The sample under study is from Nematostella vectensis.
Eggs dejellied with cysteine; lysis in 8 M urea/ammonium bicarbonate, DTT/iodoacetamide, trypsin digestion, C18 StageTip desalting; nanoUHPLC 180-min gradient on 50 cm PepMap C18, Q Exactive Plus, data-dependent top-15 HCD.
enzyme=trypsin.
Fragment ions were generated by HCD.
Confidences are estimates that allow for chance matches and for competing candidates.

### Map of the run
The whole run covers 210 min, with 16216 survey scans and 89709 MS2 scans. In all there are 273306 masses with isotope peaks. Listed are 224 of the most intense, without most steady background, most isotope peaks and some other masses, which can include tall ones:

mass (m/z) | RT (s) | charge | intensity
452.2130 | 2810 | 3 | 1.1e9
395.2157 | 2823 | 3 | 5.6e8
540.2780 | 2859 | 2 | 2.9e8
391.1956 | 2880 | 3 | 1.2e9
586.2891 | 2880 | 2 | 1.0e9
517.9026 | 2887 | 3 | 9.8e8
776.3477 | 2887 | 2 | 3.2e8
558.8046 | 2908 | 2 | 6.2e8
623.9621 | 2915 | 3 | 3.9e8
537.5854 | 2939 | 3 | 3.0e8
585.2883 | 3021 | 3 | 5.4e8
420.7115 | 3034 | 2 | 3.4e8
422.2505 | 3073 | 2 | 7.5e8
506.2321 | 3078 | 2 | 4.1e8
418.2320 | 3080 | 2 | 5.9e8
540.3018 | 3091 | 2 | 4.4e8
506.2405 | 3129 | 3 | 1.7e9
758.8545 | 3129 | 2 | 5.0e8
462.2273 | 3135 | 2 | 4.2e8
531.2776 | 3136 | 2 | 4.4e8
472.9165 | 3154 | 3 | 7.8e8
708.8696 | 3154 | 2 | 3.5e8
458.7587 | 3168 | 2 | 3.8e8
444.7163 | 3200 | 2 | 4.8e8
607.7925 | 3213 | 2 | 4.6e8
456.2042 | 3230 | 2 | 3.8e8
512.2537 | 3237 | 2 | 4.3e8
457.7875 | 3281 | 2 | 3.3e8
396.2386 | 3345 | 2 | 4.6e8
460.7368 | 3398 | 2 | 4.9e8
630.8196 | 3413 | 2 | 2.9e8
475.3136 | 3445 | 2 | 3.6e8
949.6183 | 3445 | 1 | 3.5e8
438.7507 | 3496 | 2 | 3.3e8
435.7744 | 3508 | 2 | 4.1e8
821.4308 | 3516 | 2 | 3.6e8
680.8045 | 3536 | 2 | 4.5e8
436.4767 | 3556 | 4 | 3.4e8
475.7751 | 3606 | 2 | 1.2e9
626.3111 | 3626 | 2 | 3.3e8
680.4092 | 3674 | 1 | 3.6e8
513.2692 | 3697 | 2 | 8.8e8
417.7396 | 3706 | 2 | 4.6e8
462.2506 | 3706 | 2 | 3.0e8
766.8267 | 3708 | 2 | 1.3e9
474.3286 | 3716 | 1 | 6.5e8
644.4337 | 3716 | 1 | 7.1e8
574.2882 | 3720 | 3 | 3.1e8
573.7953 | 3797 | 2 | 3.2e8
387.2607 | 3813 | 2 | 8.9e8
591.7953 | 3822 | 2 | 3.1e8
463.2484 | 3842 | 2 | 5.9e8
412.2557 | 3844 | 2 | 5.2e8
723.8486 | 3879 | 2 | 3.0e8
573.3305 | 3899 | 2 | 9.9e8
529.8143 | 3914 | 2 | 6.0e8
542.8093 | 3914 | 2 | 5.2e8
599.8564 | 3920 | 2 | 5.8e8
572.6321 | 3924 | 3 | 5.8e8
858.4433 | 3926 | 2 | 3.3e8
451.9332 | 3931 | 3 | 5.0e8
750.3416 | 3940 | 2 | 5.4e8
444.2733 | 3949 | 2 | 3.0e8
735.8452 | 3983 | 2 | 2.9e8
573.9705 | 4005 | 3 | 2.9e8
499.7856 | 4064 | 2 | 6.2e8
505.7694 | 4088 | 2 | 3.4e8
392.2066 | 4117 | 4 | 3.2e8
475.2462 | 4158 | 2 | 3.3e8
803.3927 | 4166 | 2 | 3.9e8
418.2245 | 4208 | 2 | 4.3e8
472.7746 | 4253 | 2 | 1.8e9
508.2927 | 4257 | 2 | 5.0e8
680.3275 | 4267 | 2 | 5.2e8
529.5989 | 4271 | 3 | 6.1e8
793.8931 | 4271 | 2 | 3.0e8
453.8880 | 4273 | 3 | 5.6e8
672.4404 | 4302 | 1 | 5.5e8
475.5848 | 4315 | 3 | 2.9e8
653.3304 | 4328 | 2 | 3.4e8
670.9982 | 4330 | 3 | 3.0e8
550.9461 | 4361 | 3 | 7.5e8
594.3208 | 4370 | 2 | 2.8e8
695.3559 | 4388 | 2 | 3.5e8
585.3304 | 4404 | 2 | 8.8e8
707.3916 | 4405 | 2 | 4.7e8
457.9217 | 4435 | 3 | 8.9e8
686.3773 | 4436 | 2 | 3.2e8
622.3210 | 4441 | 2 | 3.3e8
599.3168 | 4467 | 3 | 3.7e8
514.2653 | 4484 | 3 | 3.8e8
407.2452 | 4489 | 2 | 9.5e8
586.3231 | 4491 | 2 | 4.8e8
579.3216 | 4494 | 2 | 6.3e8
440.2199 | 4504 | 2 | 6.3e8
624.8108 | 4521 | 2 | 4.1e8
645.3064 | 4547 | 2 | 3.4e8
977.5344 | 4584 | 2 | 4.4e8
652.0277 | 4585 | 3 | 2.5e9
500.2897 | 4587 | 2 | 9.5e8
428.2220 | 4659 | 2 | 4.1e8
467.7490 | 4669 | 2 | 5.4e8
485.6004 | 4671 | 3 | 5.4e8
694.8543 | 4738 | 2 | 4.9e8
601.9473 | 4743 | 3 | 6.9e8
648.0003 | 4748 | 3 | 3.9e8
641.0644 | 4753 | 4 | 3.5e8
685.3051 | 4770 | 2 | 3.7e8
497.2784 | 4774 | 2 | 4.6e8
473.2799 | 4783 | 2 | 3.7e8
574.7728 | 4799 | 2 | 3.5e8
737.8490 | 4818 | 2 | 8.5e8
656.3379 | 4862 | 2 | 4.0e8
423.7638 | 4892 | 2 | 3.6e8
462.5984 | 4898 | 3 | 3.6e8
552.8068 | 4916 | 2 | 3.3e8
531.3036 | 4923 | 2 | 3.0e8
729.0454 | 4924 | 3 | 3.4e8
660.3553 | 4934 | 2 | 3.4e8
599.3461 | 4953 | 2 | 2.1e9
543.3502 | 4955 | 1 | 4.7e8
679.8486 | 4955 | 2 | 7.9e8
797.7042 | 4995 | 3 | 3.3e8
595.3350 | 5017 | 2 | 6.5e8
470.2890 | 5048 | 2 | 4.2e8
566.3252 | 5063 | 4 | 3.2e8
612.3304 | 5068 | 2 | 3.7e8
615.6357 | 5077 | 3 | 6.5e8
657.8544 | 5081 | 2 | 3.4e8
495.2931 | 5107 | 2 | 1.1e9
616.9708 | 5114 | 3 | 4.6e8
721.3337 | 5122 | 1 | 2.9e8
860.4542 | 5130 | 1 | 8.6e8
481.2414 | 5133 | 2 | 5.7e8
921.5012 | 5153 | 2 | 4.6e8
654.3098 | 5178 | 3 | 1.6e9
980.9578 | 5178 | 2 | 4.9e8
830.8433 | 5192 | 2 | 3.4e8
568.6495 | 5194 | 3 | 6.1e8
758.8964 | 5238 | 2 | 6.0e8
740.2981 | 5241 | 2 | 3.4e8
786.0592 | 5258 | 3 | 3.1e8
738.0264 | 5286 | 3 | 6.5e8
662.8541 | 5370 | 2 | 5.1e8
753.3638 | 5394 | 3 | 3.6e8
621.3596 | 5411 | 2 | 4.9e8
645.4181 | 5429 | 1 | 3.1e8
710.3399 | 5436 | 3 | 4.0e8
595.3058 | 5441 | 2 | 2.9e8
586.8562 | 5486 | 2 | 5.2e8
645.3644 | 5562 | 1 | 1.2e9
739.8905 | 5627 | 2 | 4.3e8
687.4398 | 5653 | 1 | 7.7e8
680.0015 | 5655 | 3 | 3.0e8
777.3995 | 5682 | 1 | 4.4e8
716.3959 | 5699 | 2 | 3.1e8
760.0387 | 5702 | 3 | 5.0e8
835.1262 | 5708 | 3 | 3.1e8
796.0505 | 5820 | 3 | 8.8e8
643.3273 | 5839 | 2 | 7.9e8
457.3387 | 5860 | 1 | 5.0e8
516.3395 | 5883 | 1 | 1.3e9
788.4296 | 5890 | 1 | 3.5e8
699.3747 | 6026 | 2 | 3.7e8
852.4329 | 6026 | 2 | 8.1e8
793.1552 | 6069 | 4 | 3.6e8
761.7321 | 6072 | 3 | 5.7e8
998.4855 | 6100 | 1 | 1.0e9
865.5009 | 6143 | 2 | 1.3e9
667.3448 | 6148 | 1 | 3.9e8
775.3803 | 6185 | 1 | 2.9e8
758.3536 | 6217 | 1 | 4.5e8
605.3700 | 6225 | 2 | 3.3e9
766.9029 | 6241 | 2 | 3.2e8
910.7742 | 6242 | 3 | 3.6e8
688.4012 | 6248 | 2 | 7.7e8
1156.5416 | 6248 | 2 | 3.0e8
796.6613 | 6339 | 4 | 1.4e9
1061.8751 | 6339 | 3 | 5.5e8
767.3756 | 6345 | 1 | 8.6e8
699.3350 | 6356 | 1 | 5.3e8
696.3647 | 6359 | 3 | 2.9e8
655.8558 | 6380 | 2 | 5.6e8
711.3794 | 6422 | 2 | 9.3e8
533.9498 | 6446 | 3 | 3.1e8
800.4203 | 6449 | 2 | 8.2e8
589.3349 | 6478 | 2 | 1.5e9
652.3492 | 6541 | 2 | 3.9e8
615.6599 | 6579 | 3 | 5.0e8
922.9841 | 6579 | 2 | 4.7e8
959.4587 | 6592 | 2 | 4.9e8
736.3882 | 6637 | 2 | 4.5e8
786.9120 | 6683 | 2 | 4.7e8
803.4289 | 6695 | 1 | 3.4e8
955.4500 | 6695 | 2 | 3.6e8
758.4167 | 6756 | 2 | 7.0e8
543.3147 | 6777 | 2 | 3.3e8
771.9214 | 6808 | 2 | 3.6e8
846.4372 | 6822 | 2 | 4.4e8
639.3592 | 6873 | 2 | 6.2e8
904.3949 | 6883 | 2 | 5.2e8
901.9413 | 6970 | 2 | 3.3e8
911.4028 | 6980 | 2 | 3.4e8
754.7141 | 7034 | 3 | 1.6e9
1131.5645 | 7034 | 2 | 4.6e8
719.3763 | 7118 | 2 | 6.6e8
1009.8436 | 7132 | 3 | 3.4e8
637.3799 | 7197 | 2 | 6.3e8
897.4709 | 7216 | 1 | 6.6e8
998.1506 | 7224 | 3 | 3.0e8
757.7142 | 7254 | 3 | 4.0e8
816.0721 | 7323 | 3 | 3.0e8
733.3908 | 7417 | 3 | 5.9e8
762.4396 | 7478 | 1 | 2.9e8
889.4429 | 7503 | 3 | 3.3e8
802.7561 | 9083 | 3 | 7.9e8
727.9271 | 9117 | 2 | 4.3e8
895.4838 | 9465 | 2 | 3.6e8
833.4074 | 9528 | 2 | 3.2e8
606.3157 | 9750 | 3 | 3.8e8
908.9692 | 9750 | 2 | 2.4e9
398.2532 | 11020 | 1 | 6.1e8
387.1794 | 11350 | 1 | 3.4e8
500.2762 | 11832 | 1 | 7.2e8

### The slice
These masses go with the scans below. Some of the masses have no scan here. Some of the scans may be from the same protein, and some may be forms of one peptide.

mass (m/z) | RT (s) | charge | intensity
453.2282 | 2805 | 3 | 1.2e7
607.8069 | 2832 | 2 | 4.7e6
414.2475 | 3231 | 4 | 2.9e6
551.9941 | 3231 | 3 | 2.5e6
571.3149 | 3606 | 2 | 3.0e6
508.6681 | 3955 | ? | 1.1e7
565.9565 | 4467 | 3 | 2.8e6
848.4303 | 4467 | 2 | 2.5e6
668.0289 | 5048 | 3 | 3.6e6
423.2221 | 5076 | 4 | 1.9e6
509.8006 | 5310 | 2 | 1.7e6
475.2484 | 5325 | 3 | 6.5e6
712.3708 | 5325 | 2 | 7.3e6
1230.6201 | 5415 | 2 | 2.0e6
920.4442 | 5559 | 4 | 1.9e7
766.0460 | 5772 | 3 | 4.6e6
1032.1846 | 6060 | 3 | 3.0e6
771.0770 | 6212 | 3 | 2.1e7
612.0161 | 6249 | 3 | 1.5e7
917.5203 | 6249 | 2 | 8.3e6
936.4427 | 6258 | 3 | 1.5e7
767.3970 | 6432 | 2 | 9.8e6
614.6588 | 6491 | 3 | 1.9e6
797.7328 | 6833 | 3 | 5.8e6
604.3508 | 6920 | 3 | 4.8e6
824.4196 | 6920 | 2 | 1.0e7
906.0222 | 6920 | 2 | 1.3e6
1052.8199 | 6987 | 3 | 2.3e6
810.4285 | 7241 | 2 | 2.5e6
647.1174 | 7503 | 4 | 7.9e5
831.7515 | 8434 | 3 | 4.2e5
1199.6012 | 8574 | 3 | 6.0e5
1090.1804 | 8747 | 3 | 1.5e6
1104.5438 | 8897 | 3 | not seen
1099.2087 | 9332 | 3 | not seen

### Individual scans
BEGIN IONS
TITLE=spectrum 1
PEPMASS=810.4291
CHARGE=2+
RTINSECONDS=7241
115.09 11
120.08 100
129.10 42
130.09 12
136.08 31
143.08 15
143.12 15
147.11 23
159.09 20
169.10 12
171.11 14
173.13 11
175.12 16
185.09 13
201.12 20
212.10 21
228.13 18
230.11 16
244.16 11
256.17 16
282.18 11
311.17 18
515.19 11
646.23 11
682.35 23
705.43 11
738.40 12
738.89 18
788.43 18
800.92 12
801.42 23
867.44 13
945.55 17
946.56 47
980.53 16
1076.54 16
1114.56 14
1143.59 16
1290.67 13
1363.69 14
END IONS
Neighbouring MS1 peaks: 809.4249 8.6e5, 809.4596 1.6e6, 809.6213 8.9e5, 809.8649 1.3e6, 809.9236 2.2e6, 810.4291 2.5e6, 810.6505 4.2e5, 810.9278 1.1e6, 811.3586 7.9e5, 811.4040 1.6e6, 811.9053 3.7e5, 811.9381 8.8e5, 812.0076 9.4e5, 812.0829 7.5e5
Ion assignments: y1 +K = 147.11, y6 = 738.40, y7 +E = 867.44, y8 +L = 980.53, y9 +Y = 1143.59, y10 +F = 1290.67, b2 +QT = 230.11, y1-18 = 129.10, y1-17 = 130.09, b2-18 = 212.10, b3-18 = 311.17, precursor-18^2 = 800.92, precursor-17^2 = 801.42, int. TV-28 = 173.13, int. TV = 201.12, F immonium = 120.08, Y immonium = 136.08
Possible peptides:
  QTVFYLEDYLTVK as its M+1 isotope (very likely, 90%)

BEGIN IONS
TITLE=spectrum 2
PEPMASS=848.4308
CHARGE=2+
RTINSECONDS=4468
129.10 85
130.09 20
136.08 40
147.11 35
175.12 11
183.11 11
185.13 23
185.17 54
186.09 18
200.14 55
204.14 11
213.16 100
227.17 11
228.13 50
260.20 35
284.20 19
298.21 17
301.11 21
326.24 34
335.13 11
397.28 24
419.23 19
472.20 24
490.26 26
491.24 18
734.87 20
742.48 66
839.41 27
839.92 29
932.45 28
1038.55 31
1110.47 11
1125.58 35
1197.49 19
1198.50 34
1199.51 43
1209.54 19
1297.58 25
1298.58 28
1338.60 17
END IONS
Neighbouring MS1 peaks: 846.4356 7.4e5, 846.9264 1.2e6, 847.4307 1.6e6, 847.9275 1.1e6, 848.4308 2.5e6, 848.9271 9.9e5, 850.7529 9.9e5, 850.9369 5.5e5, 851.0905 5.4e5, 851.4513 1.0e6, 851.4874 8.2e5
Ion assignments: y1 +K = 147.11, y2 +L = 260.20, y10 = 1125.58, y13^2 +EDV = 734.87, b2 +NL = 228.13, b4 +ED = 472.20, b10 = 1110.47, b11 +V = 1209.54, y1-18 = 129.10, y1-17 = 130.09, a2 = 200.14, precursor-17^2 = 839.92
Possible peptides:
  NLEDVSHEDAVQVLK (near certain, 99%)

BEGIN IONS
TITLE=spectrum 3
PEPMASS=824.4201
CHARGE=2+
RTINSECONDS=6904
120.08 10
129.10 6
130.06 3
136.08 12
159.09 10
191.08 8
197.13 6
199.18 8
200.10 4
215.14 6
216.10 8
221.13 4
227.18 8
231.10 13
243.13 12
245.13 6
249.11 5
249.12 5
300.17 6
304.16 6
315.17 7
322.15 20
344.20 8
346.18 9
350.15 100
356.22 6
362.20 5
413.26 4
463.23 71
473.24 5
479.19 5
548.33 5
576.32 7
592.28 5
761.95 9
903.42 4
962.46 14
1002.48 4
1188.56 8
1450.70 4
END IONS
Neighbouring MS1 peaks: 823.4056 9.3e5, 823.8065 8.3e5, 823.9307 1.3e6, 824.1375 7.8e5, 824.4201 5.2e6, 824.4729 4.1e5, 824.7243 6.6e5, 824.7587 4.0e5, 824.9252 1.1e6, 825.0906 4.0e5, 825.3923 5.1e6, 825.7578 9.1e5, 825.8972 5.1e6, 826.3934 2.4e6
Ion assignments: y2 +ER = 304.16, y8 = 962.46, b2 +VP = 197.13, b3 +F = 344.20, F immonium = 120.08
Possible peptides:
  VPFVELPTMTIDER as its M+1 isotope (long shot, 35%)

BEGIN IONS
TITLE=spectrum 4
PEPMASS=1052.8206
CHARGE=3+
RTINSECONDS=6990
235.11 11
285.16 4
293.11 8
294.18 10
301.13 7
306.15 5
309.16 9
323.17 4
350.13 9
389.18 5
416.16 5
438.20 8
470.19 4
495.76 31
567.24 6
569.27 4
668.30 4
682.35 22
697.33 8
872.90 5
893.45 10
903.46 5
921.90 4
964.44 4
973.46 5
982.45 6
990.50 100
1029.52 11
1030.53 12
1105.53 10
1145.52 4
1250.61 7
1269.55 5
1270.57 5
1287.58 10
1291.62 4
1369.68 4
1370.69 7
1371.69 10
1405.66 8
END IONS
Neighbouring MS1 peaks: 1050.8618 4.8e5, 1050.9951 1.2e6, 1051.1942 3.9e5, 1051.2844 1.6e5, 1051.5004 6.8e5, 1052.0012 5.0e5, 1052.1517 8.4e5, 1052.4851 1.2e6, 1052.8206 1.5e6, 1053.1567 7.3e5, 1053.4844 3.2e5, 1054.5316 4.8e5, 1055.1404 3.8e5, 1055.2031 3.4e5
Ion assignments: y2 +FK = 294.18, y5 +PYQ = 682.35, y7 +PN = 893.45, y8 +P = 990.50, y8^2 = 495.76, y9 +D = 1105.53, y10 +W = 1291.62, y11 +N = 1405.66, b2 +YA = 235.11, b3 +A = 306.15, b12 = 1287.58, b12-17 = 1270.57, int. GIN = 285.16, int. YE = 293.11, int. NW = 301.13, int. PPN = 309.16, int. PPQ = 323.17, int. YEG = 350.13, int. PYQ = 389.18, int. NWD = 416.16, int. PPQD = 438.20, int. PQDE = 470.19, int. PPQDE = 567.24, int. PPNPYQ = 697.33
Possible peptides:
  YAAPPQDETNTVYEGINWDPPNPYQFK as its M+2 isotope (very likely, 90%)

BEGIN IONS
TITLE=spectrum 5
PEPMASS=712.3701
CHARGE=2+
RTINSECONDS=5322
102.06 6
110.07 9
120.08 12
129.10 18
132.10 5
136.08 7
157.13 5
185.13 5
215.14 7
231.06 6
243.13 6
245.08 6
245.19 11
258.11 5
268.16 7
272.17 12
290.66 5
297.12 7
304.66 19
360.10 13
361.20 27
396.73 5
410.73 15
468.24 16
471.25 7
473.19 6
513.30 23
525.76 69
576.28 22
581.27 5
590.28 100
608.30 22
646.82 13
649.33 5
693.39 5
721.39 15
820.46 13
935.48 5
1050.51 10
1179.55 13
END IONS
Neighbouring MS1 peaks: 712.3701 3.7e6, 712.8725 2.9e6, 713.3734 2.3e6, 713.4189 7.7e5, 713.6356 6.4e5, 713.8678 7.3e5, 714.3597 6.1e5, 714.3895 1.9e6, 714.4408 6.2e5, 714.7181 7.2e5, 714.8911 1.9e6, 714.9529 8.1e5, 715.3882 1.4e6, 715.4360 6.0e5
Ion assignments: y1 +L = 132.10, y2 +L = 245.19, b3 +RQW = 471.25, b4 +H = 608.30, b5 +L = 721.39, b5^2 = 361.20, b6 +V = 820.46, b6^2 = 410.73, b7 +D = 935.48, b7^2 = 468.24, b8 +D = 1050.51, b8^2 = 525.76, b9 +E = 1179.55, b9^2 = 590.28, b10^2 +L = 646.82, b9-18^2 = 581.27, a5 = 693.39, int. EL-28 = 215.14, int. DD = 231.06, int. EL = 243.13, int. DE = 245.08, int. DDE = 360.10, int. DDEL = 473.19, E immonium = 102.06, H immonium = 110.07
Possible peptides:
  RQWHLVDDELL (near certain, 99%)

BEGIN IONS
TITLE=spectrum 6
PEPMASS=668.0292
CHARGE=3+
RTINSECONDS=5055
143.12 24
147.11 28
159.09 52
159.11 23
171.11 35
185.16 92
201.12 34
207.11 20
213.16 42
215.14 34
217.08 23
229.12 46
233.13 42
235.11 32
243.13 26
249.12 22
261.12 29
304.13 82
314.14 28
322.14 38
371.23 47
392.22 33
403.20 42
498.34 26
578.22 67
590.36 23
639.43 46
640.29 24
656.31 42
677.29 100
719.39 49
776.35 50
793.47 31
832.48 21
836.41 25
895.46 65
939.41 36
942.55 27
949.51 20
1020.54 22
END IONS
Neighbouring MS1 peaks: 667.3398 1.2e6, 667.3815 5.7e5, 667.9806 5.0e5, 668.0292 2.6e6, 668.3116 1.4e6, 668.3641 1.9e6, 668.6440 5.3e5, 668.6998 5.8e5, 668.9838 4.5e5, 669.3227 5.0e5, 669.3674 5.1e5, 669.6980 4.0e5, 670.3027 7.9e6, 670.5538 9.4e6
Ion assignments: y1 +K = 147.11, y6 = 590.36, y7 +E = 719.39, y8 +I = 832.48, y16^2 = 895.46, b2 +VL = 213.16, y4-17^2 = 215.14, a2 = 185.16
Possible peptides:
  VLSEQEEKNLIESGVLSK (very likely, 90%)

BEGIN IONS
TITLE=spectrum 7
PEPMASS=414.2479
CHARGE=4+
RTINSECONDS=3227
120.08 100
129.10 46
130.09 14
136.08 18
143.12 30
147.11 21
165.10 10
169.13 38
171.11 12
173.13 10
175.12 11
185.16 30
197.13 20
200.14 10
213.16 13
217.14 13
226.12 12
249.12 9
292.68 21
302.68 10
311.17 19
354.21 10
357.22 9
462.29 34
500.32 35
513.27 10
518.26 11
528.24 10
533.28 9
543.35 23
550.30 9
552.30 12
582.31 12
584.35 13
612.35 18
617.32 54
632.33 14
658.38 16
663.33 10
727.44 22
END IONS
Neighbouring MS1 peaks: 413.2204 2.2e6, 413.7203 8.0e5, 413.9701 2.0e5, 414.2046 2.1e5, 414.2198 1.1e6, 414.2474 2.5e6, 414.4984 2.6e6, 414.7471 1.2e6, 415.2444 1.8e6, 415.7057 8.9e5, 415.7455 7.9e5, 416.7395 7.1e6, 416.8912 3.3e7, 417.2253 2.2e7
Ion assignments: y1 +K = 147.11, y4 +PQK = 500.32, y6 +NI = 727.44, y8^2 +PV = 462.29, b4 = 533.28, b5 +V = 632.33, y1-18 = 129.10, y1-17 = 130.09, int. PVN = 311.17, int. PQK = 354.21, F immonium = 120.08
Possible peptides:
  FKQEVVPVNIPQKK (very likely, 90%)

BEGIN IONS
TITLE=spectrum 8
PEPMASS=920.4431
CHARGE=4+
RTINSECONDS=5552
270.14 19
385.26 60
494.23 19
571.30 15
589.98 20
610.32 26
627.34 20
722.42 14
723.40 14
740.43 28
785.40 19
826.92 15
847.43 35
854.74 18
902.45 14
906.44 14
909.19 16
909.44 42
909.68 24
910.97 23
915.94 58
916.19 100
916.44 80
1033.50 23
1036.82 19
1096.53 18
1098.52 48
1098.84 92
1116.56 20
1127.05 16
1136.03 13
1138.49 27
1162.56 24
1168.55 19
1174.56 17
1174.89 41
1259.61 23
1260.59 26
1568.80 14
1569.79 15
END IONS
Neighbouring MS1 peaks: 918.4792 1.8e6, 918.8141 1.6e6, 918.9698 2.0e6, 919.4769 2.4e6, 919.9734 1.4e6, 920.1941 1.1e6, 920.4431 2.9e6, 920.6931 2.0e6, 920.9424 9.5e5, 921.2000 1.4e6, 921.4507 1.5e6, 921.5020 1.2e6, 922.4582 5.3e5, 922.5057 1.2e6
Ion assignments: nothing assigned
Possible peptides: not identified

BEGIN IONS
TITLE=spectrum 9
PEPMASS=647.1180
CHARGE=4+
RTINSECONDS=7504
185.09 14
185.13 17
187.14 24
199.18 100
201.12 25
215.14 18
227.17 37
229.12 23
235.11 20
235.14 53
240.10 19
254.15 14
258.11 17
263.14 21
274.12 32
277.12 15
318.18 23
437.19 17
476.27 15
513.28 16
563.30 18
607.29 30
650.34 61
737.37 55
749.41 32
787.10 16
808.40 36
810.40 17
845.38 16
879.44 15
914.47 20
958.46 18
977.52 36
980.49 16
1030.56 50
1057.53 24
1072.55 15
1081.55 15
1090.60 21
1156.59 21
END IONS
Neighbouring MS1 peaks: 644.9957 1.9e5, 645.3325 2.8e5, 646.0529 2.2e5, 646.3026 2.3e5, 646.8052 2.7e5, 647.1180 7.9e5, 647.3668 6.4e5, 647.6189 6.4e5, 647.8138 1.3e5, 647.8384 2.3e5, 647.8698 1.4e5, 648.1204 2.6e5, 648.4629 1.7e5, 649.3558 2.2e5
Ion assignments: y5 = 513.28, y6 +H = 650.34, y7 +V = 749.41, y9 +DI = 977.52, y10 +L = 1090.60, y22^3 = 787.10, b2 +LL = 227.17, y2-17 = 201.12, a2 = 199.18
Possible peptides:
  LLIDTAHSYGIVVLLDIVHSHAAK (very likely, 90%)

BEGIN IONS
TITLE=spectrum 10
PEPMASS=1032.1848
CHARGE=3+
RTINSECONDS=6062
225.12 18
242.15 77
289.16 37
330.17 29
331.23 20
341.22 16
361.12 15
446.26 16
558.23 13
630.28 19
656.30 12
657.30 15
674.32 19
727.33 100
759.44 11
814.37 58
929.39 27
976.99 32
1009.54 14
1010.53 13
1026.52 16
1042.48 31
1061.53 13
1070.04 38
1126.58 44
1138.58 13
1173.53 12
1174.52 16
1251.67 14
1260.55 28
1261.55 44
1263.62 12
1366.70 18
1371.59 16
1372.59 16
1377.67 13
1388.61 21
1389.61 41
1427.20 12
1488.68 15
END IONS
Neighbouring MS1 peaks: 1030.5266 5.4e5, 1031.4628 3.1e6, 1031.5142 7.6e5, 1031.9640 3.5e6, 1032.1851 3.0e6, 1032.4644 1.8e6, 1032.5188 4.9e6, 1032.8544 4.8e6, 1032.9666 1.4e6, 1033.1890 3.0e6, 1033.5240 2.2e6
Ion assignments: y3 +ALK = 331.23, y4 +D = 446.26, y9 = 1009.54, y10 +E = 1138.58, y11 +I = 1251.67, y12 +D = 1366.70, y18^2 = 976.99, y19^2 +V = 1026.52, y20^2 +S = 1070.04, y21^2 +L = 1126.58, y25^2 = 1377.67, y26^2 +V = 1427.20, b2 +LQ = 242.15, b3 +V = 341.22, y20-17^2 = 1061.53, b2-17 = 225.12
Possible peptides:
  LQVNDC[Carbamidomethyl]ILSVNGTNTVDIEHQQAVDALK (very likely, 90%)

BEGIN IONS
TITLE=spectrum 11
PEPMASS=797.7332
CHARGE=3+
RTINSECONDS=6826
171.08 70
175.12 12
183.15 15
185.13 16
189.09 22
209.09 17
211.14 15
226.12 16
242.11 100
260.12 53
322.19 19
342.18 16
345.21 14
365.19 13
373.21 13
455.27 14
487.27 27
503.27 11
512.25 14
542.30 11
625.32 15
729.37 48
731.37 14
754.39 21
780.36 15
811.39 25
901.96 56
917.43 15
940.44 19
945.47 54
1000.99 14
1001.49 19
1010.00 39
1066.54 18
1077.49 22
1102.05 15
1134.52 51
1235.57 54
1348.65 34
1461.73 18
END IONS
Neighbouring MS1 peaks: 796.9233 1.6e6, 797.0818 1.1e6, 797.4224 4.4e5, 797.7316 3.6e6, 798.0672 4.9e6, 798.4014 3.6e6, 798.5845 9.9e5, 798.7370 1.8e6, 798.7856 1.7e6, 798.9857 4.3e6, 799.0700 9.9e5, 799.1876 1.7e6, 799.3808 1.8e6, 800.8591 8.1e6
Ion assignments: y1 +R = 175.12, y4 +YSS = 512.25, y7 +GEI = 811.39, y8 +E = 940.44, y9 +H = 1077.49, y10 +G = 1134.52, y11 +T = 1235.57, y12 +L = 1348.65, y13 +L = 1461.73, y13^2 = 731.37, y16^2 +PIM = 901.96, y17^2 +S = 945.47, y18^2 +E = 1010.00, y19^2 +L = 1066.54, y20^2 +A = 1102.05, b2 +TS = 189.09, b3 +A = 260.12, b4 +L = 373.21, y18-18^2 = 1000.99, y18-17^2 = 1001.49, b2-18 = 171.08, b3-18 = 242.11, a4 = 345.21, int. PI-28 = 183.15, int. AL = 185.13, int. PI = 211.14, int. PIM = 342.18, int. PIML = 455.27
Possible peptides:
  TSALESPIMLLTGHEGEIYSSR (near certain, 99%)

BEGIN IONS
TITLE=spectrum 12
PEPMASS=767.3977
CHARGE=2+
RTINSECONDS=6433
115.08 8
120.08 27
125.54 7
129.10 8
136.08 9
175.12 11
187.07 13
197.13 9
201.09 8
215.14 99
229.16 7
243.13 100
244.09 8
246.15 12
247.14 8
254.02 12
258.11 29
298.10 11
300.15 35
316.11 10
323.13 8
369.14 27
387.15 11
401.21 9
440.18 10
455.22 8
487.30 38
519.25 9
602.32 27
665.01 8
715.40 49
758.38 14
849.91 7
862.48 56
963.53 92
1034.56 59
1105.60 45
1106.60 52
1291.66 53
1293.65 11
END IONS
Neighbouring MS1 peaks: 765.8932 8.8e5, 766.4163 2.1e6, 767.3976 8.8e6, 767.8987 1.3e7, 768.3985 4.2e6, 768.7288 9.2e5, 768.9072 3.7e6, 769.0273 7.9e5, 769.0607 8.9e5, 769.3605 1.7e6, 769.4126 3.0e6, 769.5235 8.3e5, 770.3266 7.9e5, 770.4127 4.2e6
Ion assignments: y1 +R = 175.12, y2 +A = 246.15, y4 +QI = 487.30, y5 +D = 602.32, y6 +L = 715.40, y7 +F = 862.48, y8 +T = 963.53, y9 +A = 1034.56, y10 +A = 1105.60, y12 +GE = 1291.66, b2 +IE = 243.13, b3 +G = 300.15, a2 = 215.14, precursor-18^2 = 758.38, int. EG = 187.07, int. EA = 201.09, int. DQ = 244.09, int. GEA = 258.11, int. EGE-18 = 298.10, int. EGE = 316.11, int. EGEA = 387.15, F immonium = 120.08, y10+i = 1106.60
Possible peptides:
  IEGEAATFLDQIAR (near certain, 99%)

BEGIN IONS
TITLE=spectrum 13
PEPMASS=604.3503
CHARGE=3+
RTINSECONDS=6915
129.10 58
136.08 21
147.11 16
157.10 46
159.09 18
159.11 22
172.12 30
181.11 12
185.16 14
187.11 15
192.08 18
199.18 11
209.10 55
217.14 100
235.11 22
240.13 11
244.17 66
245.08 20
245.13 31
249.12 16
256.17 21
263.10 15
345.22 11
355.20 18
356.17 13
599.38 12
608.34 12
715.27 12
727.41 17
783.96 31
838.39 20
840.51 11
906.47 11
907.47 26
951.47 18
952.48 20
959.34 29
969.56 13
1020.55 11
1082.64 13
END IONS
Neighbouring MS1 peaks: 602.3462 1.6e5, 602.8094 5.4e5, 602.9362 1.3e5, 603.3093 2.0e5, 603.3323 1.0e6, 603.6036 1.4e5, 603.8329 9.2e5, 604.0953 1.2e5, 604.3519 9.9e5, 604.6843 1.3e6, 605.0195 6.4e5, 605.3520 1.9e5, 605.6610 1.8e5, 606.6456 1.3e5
Ion assignments: y1 +K = 147.11, y2 +P = 244.17, y3^2 +E = 187.11, y5 +LL = 599.38, y8 +EQL = 969.56, y9 +L = 1082.64, y12^2 +NEK = 727.41, y13^2 +L = 783.96, b2 +ML = 245.13, y1-18 = 129.10, y3-18 = 355.20, a2 = 217.14
Possible peptides:
  MLLNEKLEQLLLEPK (near certain, 99%)

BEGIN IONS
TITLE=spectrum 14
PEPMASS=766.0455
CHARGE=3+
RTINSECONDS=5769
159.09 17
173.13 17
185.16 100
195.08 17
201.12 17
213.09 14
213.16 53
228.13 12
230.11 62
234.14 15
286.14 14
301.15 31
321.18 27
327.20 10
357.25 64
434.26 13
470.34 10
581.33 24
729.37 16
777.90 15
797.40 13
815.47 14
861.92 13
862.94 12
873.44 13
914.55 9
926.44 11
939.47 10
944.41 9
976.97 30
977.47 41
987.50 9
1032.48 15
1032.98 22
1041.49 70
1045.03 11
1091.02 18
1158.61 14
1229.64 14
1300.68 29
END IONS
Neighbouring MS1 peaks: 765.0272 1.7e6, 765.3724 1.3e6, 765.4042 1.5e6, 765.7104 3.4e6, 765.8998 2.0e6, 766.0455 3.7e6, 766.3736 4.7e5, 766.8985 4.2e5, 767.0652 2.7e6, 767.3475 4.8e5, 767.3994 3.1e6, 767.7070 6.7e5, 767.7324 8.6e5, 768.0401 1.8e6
Ion assignments: y16^2 = 873.44, y18^2 +PM = 987.50
Possible peptides:
  FSSPMSADVGLDETDDRILVK as its M+1 isotope (toss-up, 60%)

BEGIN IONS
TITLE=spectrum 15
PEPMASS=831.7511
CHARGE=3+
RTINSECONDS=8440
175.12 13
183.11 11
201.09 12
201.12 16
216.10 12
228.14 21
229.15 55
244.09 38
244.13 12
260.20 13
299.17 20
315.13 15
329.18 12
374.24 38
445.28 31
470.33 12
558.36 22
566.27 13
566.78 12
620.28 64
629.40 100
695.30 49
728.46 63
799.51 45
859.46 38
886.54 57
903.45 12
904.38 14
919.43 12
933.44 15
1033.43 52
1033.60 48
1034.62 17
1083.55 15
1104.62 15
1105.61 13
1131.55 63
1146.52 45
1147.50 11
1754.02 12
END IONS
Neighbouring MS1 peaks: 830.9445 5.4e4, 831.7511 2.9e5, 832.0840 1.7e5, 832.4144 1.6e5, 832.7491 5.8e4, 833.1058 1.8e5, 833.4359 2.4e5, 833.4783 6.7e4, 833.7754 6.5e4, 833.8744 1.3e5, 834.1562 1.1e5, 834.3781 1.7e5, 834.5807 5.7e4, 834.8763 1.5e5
Ion assignments: y2 +IK = 260.20, y3 +N = 374.24, y4 +A = 445.28, y5 +L = 558.36, y6 +A = 629.40, y8 +AV = 799.51, y9 +S = 886.54, y10 +F = 1033.60, b2 +KD = 244.13, b7 = 904.38, b8 +E = 1033.43, b9 +I = 1146.52, b11^2 +NE = 695.30, int. EA = 201.09, int. NE-28 = 216.10, int. IN = 228.14, int. NE = 244.09, int. LAN = 299.17, int. NEA = 315.13, int. SAVA = 329.18
Possible peptides:
  KDDIDMWEINEAFSAVALANIK (near certain, 99%)

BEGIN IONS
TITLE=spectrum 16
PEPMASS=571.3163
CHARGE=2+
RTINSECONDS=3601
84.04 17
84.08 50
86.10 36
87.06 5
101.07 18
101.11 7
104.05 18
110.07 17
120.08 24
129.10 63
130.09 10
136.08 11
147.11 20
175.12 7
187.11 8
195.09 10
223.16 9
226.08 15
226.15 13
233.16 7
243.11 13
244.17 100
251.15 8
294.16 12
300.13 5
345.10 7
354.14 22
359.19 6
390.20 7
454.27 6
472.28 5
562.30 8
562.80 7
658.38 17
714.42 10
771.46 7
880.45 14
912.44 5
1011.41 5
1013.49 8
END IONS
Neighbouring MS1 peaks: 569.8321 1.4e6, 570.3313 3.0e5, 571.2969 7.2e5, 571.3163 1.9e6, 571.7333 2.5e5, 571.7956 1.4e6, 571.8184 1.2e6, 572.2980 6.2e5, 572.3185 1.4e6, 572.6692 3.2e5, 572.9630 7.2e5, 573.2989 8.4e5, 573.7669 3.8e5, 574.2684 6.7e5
Ion assignments: y1 +K = 147.11, y2 +P = 244.17, y3 +D = 359.19, y4 +I = 472.28, y6 +SV = 658.38, y7 +L = 771.46, b2 +QN = 243.11, y1-18 = 129.10, y1-17 = 130.09, y2-18 = 226.15, y4-18 = 454.27, b2-17 = 226.08, b3-17 = 354.14, b8-18 = 880.45, a1 = 101.07, precursor-18^2 = 562.30, precursor-17^2 = 562.80, int. SV = 187.11, Q-17 immonium = 84.04, K-17 immonium = 84.08, L/I immonium = 86.10, N immonium = 87.06, K immonium = 101.11
Possible peptides:
  QNQLSVIDPK (near certain, 99%)

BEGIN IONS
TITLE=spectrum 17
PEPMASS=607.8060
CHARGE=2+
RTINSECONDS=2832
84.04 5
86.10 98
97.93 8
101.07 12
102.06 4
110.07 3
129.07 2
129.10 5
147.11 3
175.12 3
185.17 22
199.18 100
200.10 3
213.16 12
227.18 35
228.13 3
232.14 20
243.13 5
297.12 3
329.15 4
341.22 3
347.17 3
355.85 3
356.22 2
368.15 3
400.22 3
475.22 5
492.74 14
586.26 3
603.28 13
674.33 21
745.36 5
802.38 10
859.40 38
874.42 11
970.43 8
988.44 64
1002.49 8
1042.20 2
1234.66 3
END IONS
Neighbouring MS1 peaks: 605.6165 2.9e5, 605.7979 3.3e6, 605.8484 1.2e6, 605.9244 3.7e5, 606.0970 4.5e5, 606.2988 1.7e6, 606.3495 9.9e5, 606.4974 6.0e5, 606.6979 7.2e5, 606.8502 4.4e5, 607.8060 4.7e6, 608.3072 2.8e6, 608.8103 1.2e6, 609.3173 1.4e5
Ion assignments: y1 +R = 175.12, y2 +G = 232.14, y3 +D = 347.17, y4 +Q = 475.22, y5 +Q = 603.28, y6 +A = 674.33, y7 +A = 745.36, y8 +G = 802.38, y9 +G = 859.40, y10 +E = 988.44, b2 +II = 227.18, b3 +E = 356.22, y5-17 = 586.26, y6-17^2 = 329.15, y10-18 = 970.43, a2 = 199.18, int. GA = 129.07, int. AQ = 200.10, int. IE = 243.13, E-18 immonium = 84.04, L/I immonium = 86.10, Q immonium = 101.07, E immonium = 102.06
Possible peptides:
  IIEGGAAQQDGR (very likely, 90%)

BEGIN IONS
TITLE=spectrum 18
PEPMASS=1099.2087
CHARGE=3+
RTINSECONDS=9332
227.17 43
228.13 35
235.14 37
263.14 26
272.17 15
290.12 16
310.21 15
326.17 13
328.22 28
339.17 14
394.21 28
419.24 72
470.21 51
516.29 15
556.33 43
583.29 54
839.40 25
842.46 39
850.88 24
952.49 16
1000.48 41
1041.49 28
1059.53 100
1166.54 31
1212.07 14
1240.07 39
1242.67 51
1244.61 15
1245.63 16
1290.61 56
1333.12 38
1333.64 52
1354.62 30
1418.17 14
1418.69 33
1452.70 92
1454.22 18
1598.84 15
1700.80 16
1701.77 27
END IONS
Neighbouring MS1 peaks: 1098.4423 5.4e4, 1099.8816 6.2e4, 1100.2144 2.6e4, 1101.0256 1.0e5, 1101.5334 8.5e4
Ion assignments: y2 +PR = 272.17, y3 +F = 419.24, y8 = 1059.53, y14 = 1700.80, y14^2 = 850.88, y23^2 = 1333.12, y25^2 +GL = 1418.17, b2 +LI = 227.17, b3 +T = 328.22, b5 +MG = 516.29, b3-18 = 310.21, int. GLG = 228.13, int. TMG = 290.12
Possible peptides:
  LITMGLGGEAYLNFIGNEFGHPEWLDFPR as its M+2 isotope (very likely, 90%)

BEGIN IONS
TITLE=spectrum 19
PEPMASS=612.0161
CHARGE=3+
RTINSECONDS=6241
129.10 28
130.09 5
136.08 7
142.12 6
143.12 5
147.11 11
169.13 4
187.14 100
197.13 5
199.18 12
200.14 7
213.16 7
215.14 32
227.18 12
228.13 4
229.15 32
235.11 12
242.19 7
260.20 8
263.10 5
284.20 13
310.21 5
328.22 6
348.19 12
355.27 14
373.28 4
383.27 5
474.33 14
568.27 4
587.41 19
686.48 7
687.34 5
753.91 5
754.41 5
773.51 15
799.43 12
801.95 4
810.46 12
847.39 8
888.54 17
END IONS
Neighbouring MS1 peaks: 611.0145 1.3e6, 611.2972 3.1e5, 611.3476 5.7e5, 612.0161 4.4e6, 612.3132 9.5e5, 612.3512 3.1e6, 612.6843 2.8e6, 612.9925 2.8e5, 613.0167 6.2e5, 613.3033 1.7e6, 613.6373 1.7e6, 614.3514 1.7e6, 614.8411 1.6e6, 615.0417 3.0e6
Ion assignments: y1 +K = 147.11, y2 +I = 260.20, y3 +L = 373.28, y3^2 = 187.14, y4 +T = 474.33, y5 +I = 587.41, y6 +V = 686.48, y7 +S = 773.51, y8 +D = 888.54, y13^2 = 753.91, y14^2 +I = 810.46, b2 +TI = 215.14, b3 +I = 328.22, b7 = 799.43, y1-18 = 129.10, y1-17 = 130.09, y2-18 = 242.19, y3-18 = 355.27, y4-17^2 = 229.15, b2-18 = 197.13, b3-18 = 310.21, int. II-28 = 199.18, int. VI = 213.16, int. II = 227.18, int. FD-28 = 235.11, int. FD = 263.10, y13^2+i = 754.41
Possible peptides:
  TIIKDNNFDSVITLIK (near certain, 99%)

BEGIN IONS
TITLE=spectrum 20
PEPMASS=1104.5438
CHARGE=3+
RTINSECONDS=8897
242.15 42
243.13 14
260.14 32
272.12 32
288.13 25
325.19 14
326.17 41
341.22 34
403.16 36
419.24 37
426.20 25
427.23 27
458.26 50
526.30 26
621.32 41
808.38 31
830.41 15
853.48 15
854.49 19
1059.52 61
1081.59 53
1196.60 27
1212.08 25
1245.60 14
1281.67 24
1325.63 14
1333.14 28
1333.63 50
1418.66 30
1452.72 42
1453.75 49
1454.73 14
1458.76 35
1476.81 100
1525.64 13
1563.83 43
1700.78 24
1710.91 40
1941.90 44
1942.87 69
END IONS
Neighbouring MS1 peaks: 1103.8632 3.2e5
Ion assignments: y3 +FPR = 419.24, y8 = 1059.52, y14 = 1700.78, y20^2 = 1212.08, y23^2 +GGE = 1333.63, y25^2 +GL = 1418.66
Possible peptides:
  LITM[Oxidation]GLGGEAYLN[Deamidated]FIGNEFGHPEWLDFPR as its M+1 isotope (likely, 70%)
  LITM[Oxidation]GLGGEAYLNFIGNEFGHPEWLDFPR as its M+2 isotope (long shot, 15%)
The extra dalton could be deamidation or an isotope peak.

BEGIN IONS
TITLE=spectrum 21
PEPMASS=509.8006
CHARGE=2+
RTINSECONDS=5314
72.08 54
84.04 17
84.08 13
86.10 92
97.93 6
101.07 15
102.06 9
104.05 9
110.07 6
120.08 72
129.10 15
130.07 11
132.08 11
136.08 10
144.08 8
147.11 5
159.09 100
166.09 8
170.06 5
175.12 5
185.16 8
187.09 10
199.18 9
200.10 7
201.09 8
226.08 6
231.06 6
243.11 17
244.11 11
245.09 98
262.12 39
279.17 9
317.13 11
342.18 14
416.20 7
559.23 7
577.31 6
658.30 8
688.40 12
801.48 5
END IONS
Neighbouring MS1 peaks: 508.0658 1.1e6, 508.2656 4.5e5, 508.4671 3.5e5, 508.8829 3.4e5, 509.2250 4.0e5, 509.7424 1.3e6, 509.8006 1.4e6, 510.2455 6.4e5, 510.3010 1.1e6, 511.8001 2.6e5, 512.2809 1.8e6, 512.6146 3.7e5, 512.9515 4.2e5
Ion assignments: b6 = 688.40, b7 +L = 801.48, y2-18 = 200.10, y2-17 = 201.09, E-18 immonium = 84.04, K-17 immonium = 84.08, L/I immonium = 86.10, Q immonium = 101.07, E immonium = 102.06, F immonium = 120.08
Possible peptides:
  KLFLGELQA (toss-up, 50%)

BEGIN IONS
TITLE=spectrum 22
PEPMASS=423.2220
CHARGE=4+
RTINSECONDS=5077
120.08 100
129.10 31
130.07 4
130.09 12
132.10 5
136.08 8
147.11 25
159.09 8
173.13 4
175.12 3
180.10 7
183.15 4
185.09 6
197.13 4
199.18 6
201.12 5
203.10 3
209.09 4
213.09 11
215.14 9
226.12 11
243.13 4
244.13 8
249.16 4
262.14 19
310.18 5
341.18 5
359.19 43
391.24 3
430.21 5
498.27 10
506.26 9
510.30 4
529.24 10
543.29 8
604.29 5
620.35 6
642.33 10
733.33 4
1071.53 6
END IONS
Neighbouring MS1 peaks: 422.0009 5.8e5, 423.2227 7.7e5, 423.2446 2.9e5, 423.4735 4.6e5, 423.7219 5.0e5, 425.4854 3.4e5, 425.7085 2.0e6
Ion assignments: y1 +K = 147.11, y2 +D = 262.14, y3 +P = 359.19, y3^2 = 180.10, y4 +F = 506.26, y5^2 +L = 310.18, b2 +DK = 244.13, b3 +W = 430.21, b4 +L = 543.29, b9 = 1071.53, y1-18 = 129.10, y1-17 = 130.09, y3-18 = 341.18, b2-18 = 226.12, int. PD-28 = 185.09, int. PD = 213.09, F immonium = 120.08, W immonium = 159.09
Possible peptides:
  DKWLKPDGMLFPDK (near certain, 99%)

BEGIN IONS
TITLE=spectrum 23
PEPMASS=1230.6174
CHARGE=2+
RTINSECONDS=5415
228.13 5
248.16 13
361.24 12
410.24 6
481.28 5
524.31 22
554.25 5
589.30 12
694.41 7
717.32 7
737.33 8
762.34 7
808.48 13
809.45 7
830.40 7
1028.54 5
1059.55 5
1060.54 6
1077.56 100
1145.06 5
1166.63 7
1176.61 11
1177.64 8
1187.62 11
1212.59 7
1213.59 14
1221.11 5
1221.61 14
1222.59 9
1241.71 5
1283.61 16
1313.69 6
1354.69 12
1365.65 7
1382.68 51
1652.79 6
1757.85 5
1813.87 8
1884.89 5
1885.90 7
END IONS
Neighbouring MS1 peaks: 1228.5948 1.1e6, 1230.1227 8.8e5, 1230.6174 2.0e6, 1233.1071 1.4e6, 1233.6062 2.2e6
Ion assignments: y2 +TK = 248.16, y3 +I = 361.24, y4 +Y = 524.31, y6 +GI = 694.41, y10 = 1077.56, y11 +V = 1176.61, y12 +H = 1313.69, y18 = 1813.87, y19 +A = 1884.89, y23^2 = 1145.06, b3 +GLG = 228.13, b14 = 1283.61, b15 +V = 1382.68, y10-18 = 1059.55, y10-17 = 1060.54, b15-17 = 1365.65, a15 = 1354.69, precursor-18^2 = 1221.11, precursor-17^2 = 1221.61, int. PGDNGI = 554.25, y19+i = 1885.90
Possible peptides:
  GLGFSIAGGSGNQHVPGDNGIYITK as its M+1 isotope (very likely, 90%)

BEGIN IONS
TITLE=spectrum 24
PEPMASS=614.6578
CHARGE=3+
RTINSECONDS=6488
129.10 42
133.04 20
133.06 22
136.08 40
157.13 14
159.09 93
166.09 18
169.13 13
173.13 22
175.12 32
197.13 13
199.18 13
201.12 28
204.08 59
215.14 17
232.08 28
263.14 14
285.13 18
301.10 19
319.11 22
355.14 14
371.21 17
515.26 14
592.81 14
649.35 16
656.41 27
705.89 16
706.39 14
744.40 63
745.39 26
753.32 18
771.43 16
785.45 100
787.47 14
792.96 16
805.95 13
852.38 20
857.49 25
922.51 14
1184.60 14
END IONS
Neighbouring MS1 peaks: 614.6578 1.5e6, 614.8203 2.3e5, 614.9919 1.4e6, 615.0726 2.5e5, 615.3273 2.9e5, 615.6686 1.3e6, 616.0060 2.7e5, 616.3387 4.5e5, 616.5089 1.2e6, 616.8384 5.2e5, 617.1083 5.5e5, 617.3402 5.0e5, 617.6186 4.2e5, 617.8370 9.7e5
Ion assignments: y1 +R = 175.12, y7 = 785.45, y8 +H = 922.51, y10 +DF = 1184.60, y10^2 = 592.81, y11^2 +I = 649.35, y12^2 +L = 705.89, y14^2 +SL = 805.95, b2 +C[Carbamidomethyl]A = 232.08, b3 +S = 319.11, b3-18 = 301.10, a1 = 133.04, a2 = 204.08
Possible peptides:
  C[Carbamidomethyl]ASLLIDFHPELISAR (near certain, 98%)

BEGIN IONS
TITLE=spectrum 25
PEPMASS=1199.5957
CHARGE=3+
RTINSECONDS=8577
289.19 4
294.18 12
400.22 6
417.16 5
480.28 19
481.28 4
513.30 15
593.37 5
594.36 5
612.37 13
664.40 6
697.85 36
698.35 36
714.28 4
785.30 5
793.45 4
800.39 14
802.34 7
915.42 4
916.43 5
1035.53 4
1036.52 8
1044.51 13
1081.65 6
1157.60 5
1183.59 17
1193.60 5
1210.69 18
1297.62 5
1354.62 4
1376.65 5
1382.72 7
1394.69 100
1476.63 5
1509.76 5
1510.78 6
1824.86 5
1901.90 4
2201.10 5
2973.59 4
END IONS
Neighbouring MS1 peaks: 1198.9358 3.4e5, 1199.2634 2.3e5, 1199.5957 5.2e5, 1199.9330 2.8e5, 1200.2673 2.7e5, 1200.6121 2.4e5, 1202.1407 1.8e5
Ion assignments: y2 +FK = 294.18, y4 +SV = 480.28, y5 +I = 593.37, y6 +A = 664.40, y7 +E = 793.45, y9 +NE = 1036.52, y10 +F = 1183.59, y12 +PN = 1394.69, y12^2 = 697.85, y16 = 1824.86, b4 = 400.22, b5 +L = 513.30, b6 +V = 612.37, b10 = 1081.65, b11 +E = 1210.69, b20^2 = 1044.51, b21 +I = 2201.10, b6-18 = 594.36, int. SDVD = 417.16, y12^2+i = 698.35
Possible peptides:
  ASLQLVIDKLEGDSSDVDSDIPNFNEEAISVFK as its M+2 isotope (near certain, 99%)

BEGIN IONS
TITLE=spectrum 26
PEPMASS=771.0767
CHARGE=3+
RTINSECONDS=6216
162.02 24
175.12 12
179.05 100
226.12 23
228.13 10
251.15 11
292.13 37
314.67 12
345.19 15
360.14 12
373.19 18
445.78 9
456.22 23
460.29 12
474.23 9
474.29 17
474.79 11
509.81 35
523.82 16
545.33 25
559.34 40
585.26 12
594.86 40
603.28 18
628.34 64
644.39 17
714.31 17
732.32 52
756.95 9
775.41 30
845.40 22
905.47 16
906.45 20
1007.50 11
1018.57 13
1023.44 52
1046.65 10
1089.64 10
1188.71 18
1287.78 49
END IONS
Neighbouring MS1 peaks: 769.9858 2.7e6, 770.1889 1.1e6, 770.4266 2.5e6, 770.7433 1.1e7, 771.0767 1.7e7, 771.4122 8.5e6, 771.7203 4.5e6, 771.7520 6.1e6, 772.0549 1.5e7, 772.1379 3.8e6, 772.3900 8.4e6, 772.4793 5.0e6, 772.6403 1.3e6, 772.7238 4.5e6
Ion assignments: nothing assigned
Possible peptides: no peptide assigned

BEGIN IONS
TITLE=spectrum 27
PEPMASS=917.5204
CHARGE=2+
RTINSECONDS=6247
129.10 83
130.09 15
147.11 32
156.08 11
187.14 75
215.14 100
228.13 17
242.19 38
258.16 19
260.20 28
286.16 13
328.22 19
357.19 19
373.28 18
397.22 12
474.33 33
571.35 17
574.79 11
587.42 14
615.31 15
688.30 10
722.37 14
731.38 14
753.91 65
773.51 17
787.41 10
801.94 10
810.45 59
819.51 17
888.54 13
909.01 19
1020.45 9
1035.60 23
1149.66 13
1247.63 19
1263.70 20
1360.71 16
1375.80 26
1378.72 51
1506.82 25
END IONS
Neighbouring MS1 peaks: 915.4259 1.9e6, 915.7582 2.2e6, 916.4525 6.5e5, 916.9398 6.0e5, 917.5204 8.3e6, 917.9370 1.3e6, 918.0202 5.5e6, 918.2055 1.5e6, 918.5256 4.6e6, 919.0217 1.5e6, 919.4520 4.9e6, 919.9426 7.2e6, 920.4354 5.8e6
Same neutral mass as scan 19, at another charge and at about the same time. The peaks in common include that scan's y2, y3, y4, y5, y7, y8, y13^2 and y14^2.
Ion assignments: y1 +K = 147.11, y2 +I = 260.20, y3 +L = 373.28, y4 +T = 474.33, y5 +I = 587.42, y7 +SV = 773.51, y8 +D = 888.54, y10 +NF = 1149.66, y11 +N = 1263.70, y12 +D = 1378.72, y13 +K = 1506.82, y13^2 = 753.91, y14^2 +I = 810.45, b2 +TI = 215.14, b3 +I = 328.22, b5 +KD = 571.35, b10^2 = 574.79, b11 +V = 1247.63, b12 +I = 1360.71, b13^2 +T = 731.38, y1-18 = 129.10, y1-17 = 130.09, y2-18 = 242.19, y14-17^2 = 801.94, b11-18^2 = 615.31, b13-18^2 = 722.37, a2 = 187.14, precursor-17^2 = 909.01
Possible peptides:
  TIIKDNNFDSVITLIK (near certain, 99%)

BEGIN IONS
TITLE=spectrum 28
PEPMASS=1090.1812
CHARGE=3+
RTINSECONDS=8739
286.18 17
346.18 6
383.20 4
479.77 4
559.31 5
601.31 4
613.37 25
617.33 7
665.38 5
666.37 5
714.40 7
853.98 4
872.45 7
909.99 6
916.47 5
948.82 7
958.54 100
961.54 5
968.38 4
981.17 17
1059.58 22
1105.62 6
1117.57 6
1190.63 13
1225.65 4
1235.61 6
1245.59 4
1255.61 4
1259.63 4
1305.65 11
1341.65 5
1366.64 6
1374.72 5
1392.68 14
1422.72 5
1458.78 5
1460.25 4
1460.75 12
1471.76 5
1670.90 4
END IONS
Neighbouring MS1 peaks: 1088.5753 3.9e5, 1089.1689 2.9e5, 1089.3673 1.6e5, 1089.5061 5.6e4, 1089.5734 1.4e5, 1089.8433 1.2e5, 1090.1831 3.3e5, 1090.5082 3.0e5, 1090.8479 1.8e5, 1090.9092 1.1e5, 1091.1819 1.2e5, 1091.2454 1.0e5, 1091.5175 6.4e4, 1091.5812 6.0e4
Ion assignments: y5 = 613.37, y6 +T = 714.40, y8 +PF = 958.54, y8^2 = 479.77, y9 +T = 1059.58, y10 +M = 1190.63, y11 +D = 1305.65, y12 +S = 1392.68, b3 +TIA = 286.18, b10 = 1235.61, b11 +M = 1366.64, b5-18 = 601.31, int. TPF = 346.18
Possible peptides:
  TIAFWLMDKEMYTNMSDMTPFTPIIDR as its M+1 isotope (very likely, 90%)

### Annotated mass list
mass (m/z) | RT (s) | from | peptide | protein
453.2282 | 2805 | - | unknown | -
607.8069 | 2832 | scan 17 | IIEGGAAQQDGR | PDZ domain-containing protein (A7RR65)
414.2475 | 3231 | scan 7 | FKQEVVPVNIPQKK | acetyl-CoA C-acetyltransferase (A7RPB4)
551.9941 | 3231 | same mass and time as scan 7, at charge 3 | FKQEVVPVNIPQKK | acetyl-CoA C-acetyltransferase (A7RPB4)
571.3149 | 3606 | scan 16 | QNQLSVIDPK | U5 small nuclear ribonucleoprotein 40 kDa protein (A7RQB4)
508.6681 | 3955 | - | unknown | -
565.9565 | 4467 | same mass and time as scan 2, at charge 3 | NLEDVSHEDAVQVLK | PDZ domain-containing protein (A7RR65)
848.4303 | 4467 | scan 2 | NLEDVSHEDAVQVLK | PDZ domain-containing protein (A7RR65)
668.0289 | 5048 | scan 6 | VLSEQEEKNLIESGVLSK | Uncharacterized protein (A7RX50)
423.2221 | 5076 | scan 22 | DKWLKPDGMLFPDK | type I protein arginine methyltransferase (A7RLI7)
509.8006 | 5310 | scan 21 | KLFLGELQA (uncertain) | U5 small nuclear ribonucleoprotein 40 kDa protein (A7RQB4), if the peptide is right
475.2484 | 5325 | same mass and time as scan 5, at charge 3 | RQWHLVDDELL | 1,4-alpha-glucan branching enzyme (A7S1S6)
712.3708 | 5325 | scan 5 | RQWHLVDDELL | 1,4-alpha-glucan branching enzyme (A7S1S6)
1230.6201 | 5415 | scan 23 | GLGFSIAGGSGNQHVPGDNGIYITK as its M+1 isotope | PDZ domain-containing protein (A7RR65)
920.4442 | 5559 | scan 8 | unknown | -
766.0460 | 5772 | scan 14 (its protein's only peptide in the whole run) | FSSPMSADVGLDETDDRILVK as its M+1 isotope (uncertain) | phospholipase A2 (A7RV24), if the peptide is right (rests on one peptide)
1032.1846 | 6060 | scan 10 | LQVNDC[Carbamidomethyl]ILSVNGTNTVDIEHQQAVDALK | PDZ domain-containing protein (A7RR65)
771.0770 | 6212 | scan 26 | unknown | -
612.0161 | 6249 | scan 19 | TIIKDNNFDSVITLIK | type I protein arginine methyltransferase (A7RLI7)
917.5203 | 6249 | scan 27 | TIIKDNNFDSVITLIK | type I protein arginine methyltransferase (A7RLI7)
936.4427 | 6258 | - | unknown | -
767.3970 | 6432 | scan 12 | IEGEAATFLDQIAR | Proteasome activator complex subunit 3 (A7RQX5)
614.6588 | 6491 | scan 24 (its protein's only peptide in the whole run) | C[Carbamidomethyl]ASLLIDFHPELISAR | phospholipase A2 (A7RV24) (rests on one peptide)
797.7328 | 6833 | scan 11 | TSALESPIMLLTGHEGEIYSSR | U5 small nuclear ribonucleoprotein 40 kDa protein (A7RQB4)
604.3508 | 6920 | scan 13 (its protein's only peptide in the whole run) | MLLNEKLEQLLLEPK | Aminopeptidase (A7T1A0) (rests on one peptide)
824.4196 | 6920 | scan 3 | VPFVELPTMTIDER as its M+1 isotope (only a guess) | Uncharacterized protein (A7RX50), if the peptide is right
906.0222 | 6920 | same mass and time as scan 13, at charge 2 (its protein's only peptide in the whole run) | MLLNEKLEQLLLEPK | Aminopeptidase (A7T1A0) (rests on one peptide)
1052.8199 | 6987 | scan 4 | YAAPPQDETNTVYEGINWDPPNPYQFK as its M+2 isotope | 1,4-alpha-glucan branching enzyme (A7S1S6)
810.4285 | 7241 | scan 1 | QTVFYLEDYLTVK as its M+1 isotope | type I protein arginine methyltransferase (A7RLI7)
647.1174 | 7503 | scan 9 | LLIDTAHSYGIVVLLDIVHSHAAK | 1,4-alpha-glucan branching enzyme (A7S1S6)
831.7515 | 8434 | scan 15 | KDDIDMWEINEAFSAVALANIK | acetyl-CoA C-acetyltransferase (A7RPB4)
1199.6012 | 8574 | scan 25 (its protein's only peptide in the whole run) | ASLQLVIDKLEGDSSDVDSDIPNFNEEAISVFK as its M+2 isotope | Uncharacterized protein (A7RN17) (rests on one peptide)
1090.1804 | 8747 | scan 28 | TIAFWLMDKEMYTNMSDMTPFTPIIDR as its M+1 isotope | 1,4-alpha-glucan branching enzyme (A7S1S6)
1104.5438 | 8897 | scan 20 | LITM[Oxidation]GLGGEAYLN[Deamidated]FIGNEFGHPEWLDFPR as its M+1 isotope (uncertain) | 1,4-alpha-glucan branching enzyme (A7S1S6)
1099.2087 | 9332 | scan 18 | LITMGLGGEAYLNFIGNEFGHPEWLDFPR as its M+2 isotope | 1,4-alpha-glucan branching enzyme (A7S1S6)

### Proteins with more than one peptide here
- Scans 1, 19, 22 and 27: 3 peptides of type I protein arginine methyltransferase (NEMVEDRAFT_v1g179399, A7RLI7). These scans cover residues 137-152, 191-204 and 323-335 of its 380 residues.
- Scans 2, 10, 17 and 23: 4 peptides of PDZ domain-containing protein (NEMVEDRAFT_v1g34458, A7RR65). These scans cover residues 52-79, 110-146 and 160-174 of its 201 residues.
- Scans 4, 5, 9, 18, 20 and 28: 5 peptides of 1,4-alpha-glucan branching enzyme (NEMVEDRAFT_v1g165393, A7S1S6). These scans cover residues 142-168, 252-275, 470-496, 506-534 and 546-556 of its 686 residues.
- Scans 7 and 15: 2 peptides of acetyl-CoA C-acetyltransferase (NEMVEDRAFT_v1g239738, A7RPB4). These scans cover residues 194-207 and 308-329 of its 391 residues.
- Scans 11 and 16: 2 peptides of U5 small nuclear ribonucleoprotein 40 kDa protein (NEMVEDRAFT_v1g239937, A7RQB4). These scans cover residues 25-34 and 44-65 of its 350 residues. Scan 21 may belong here too.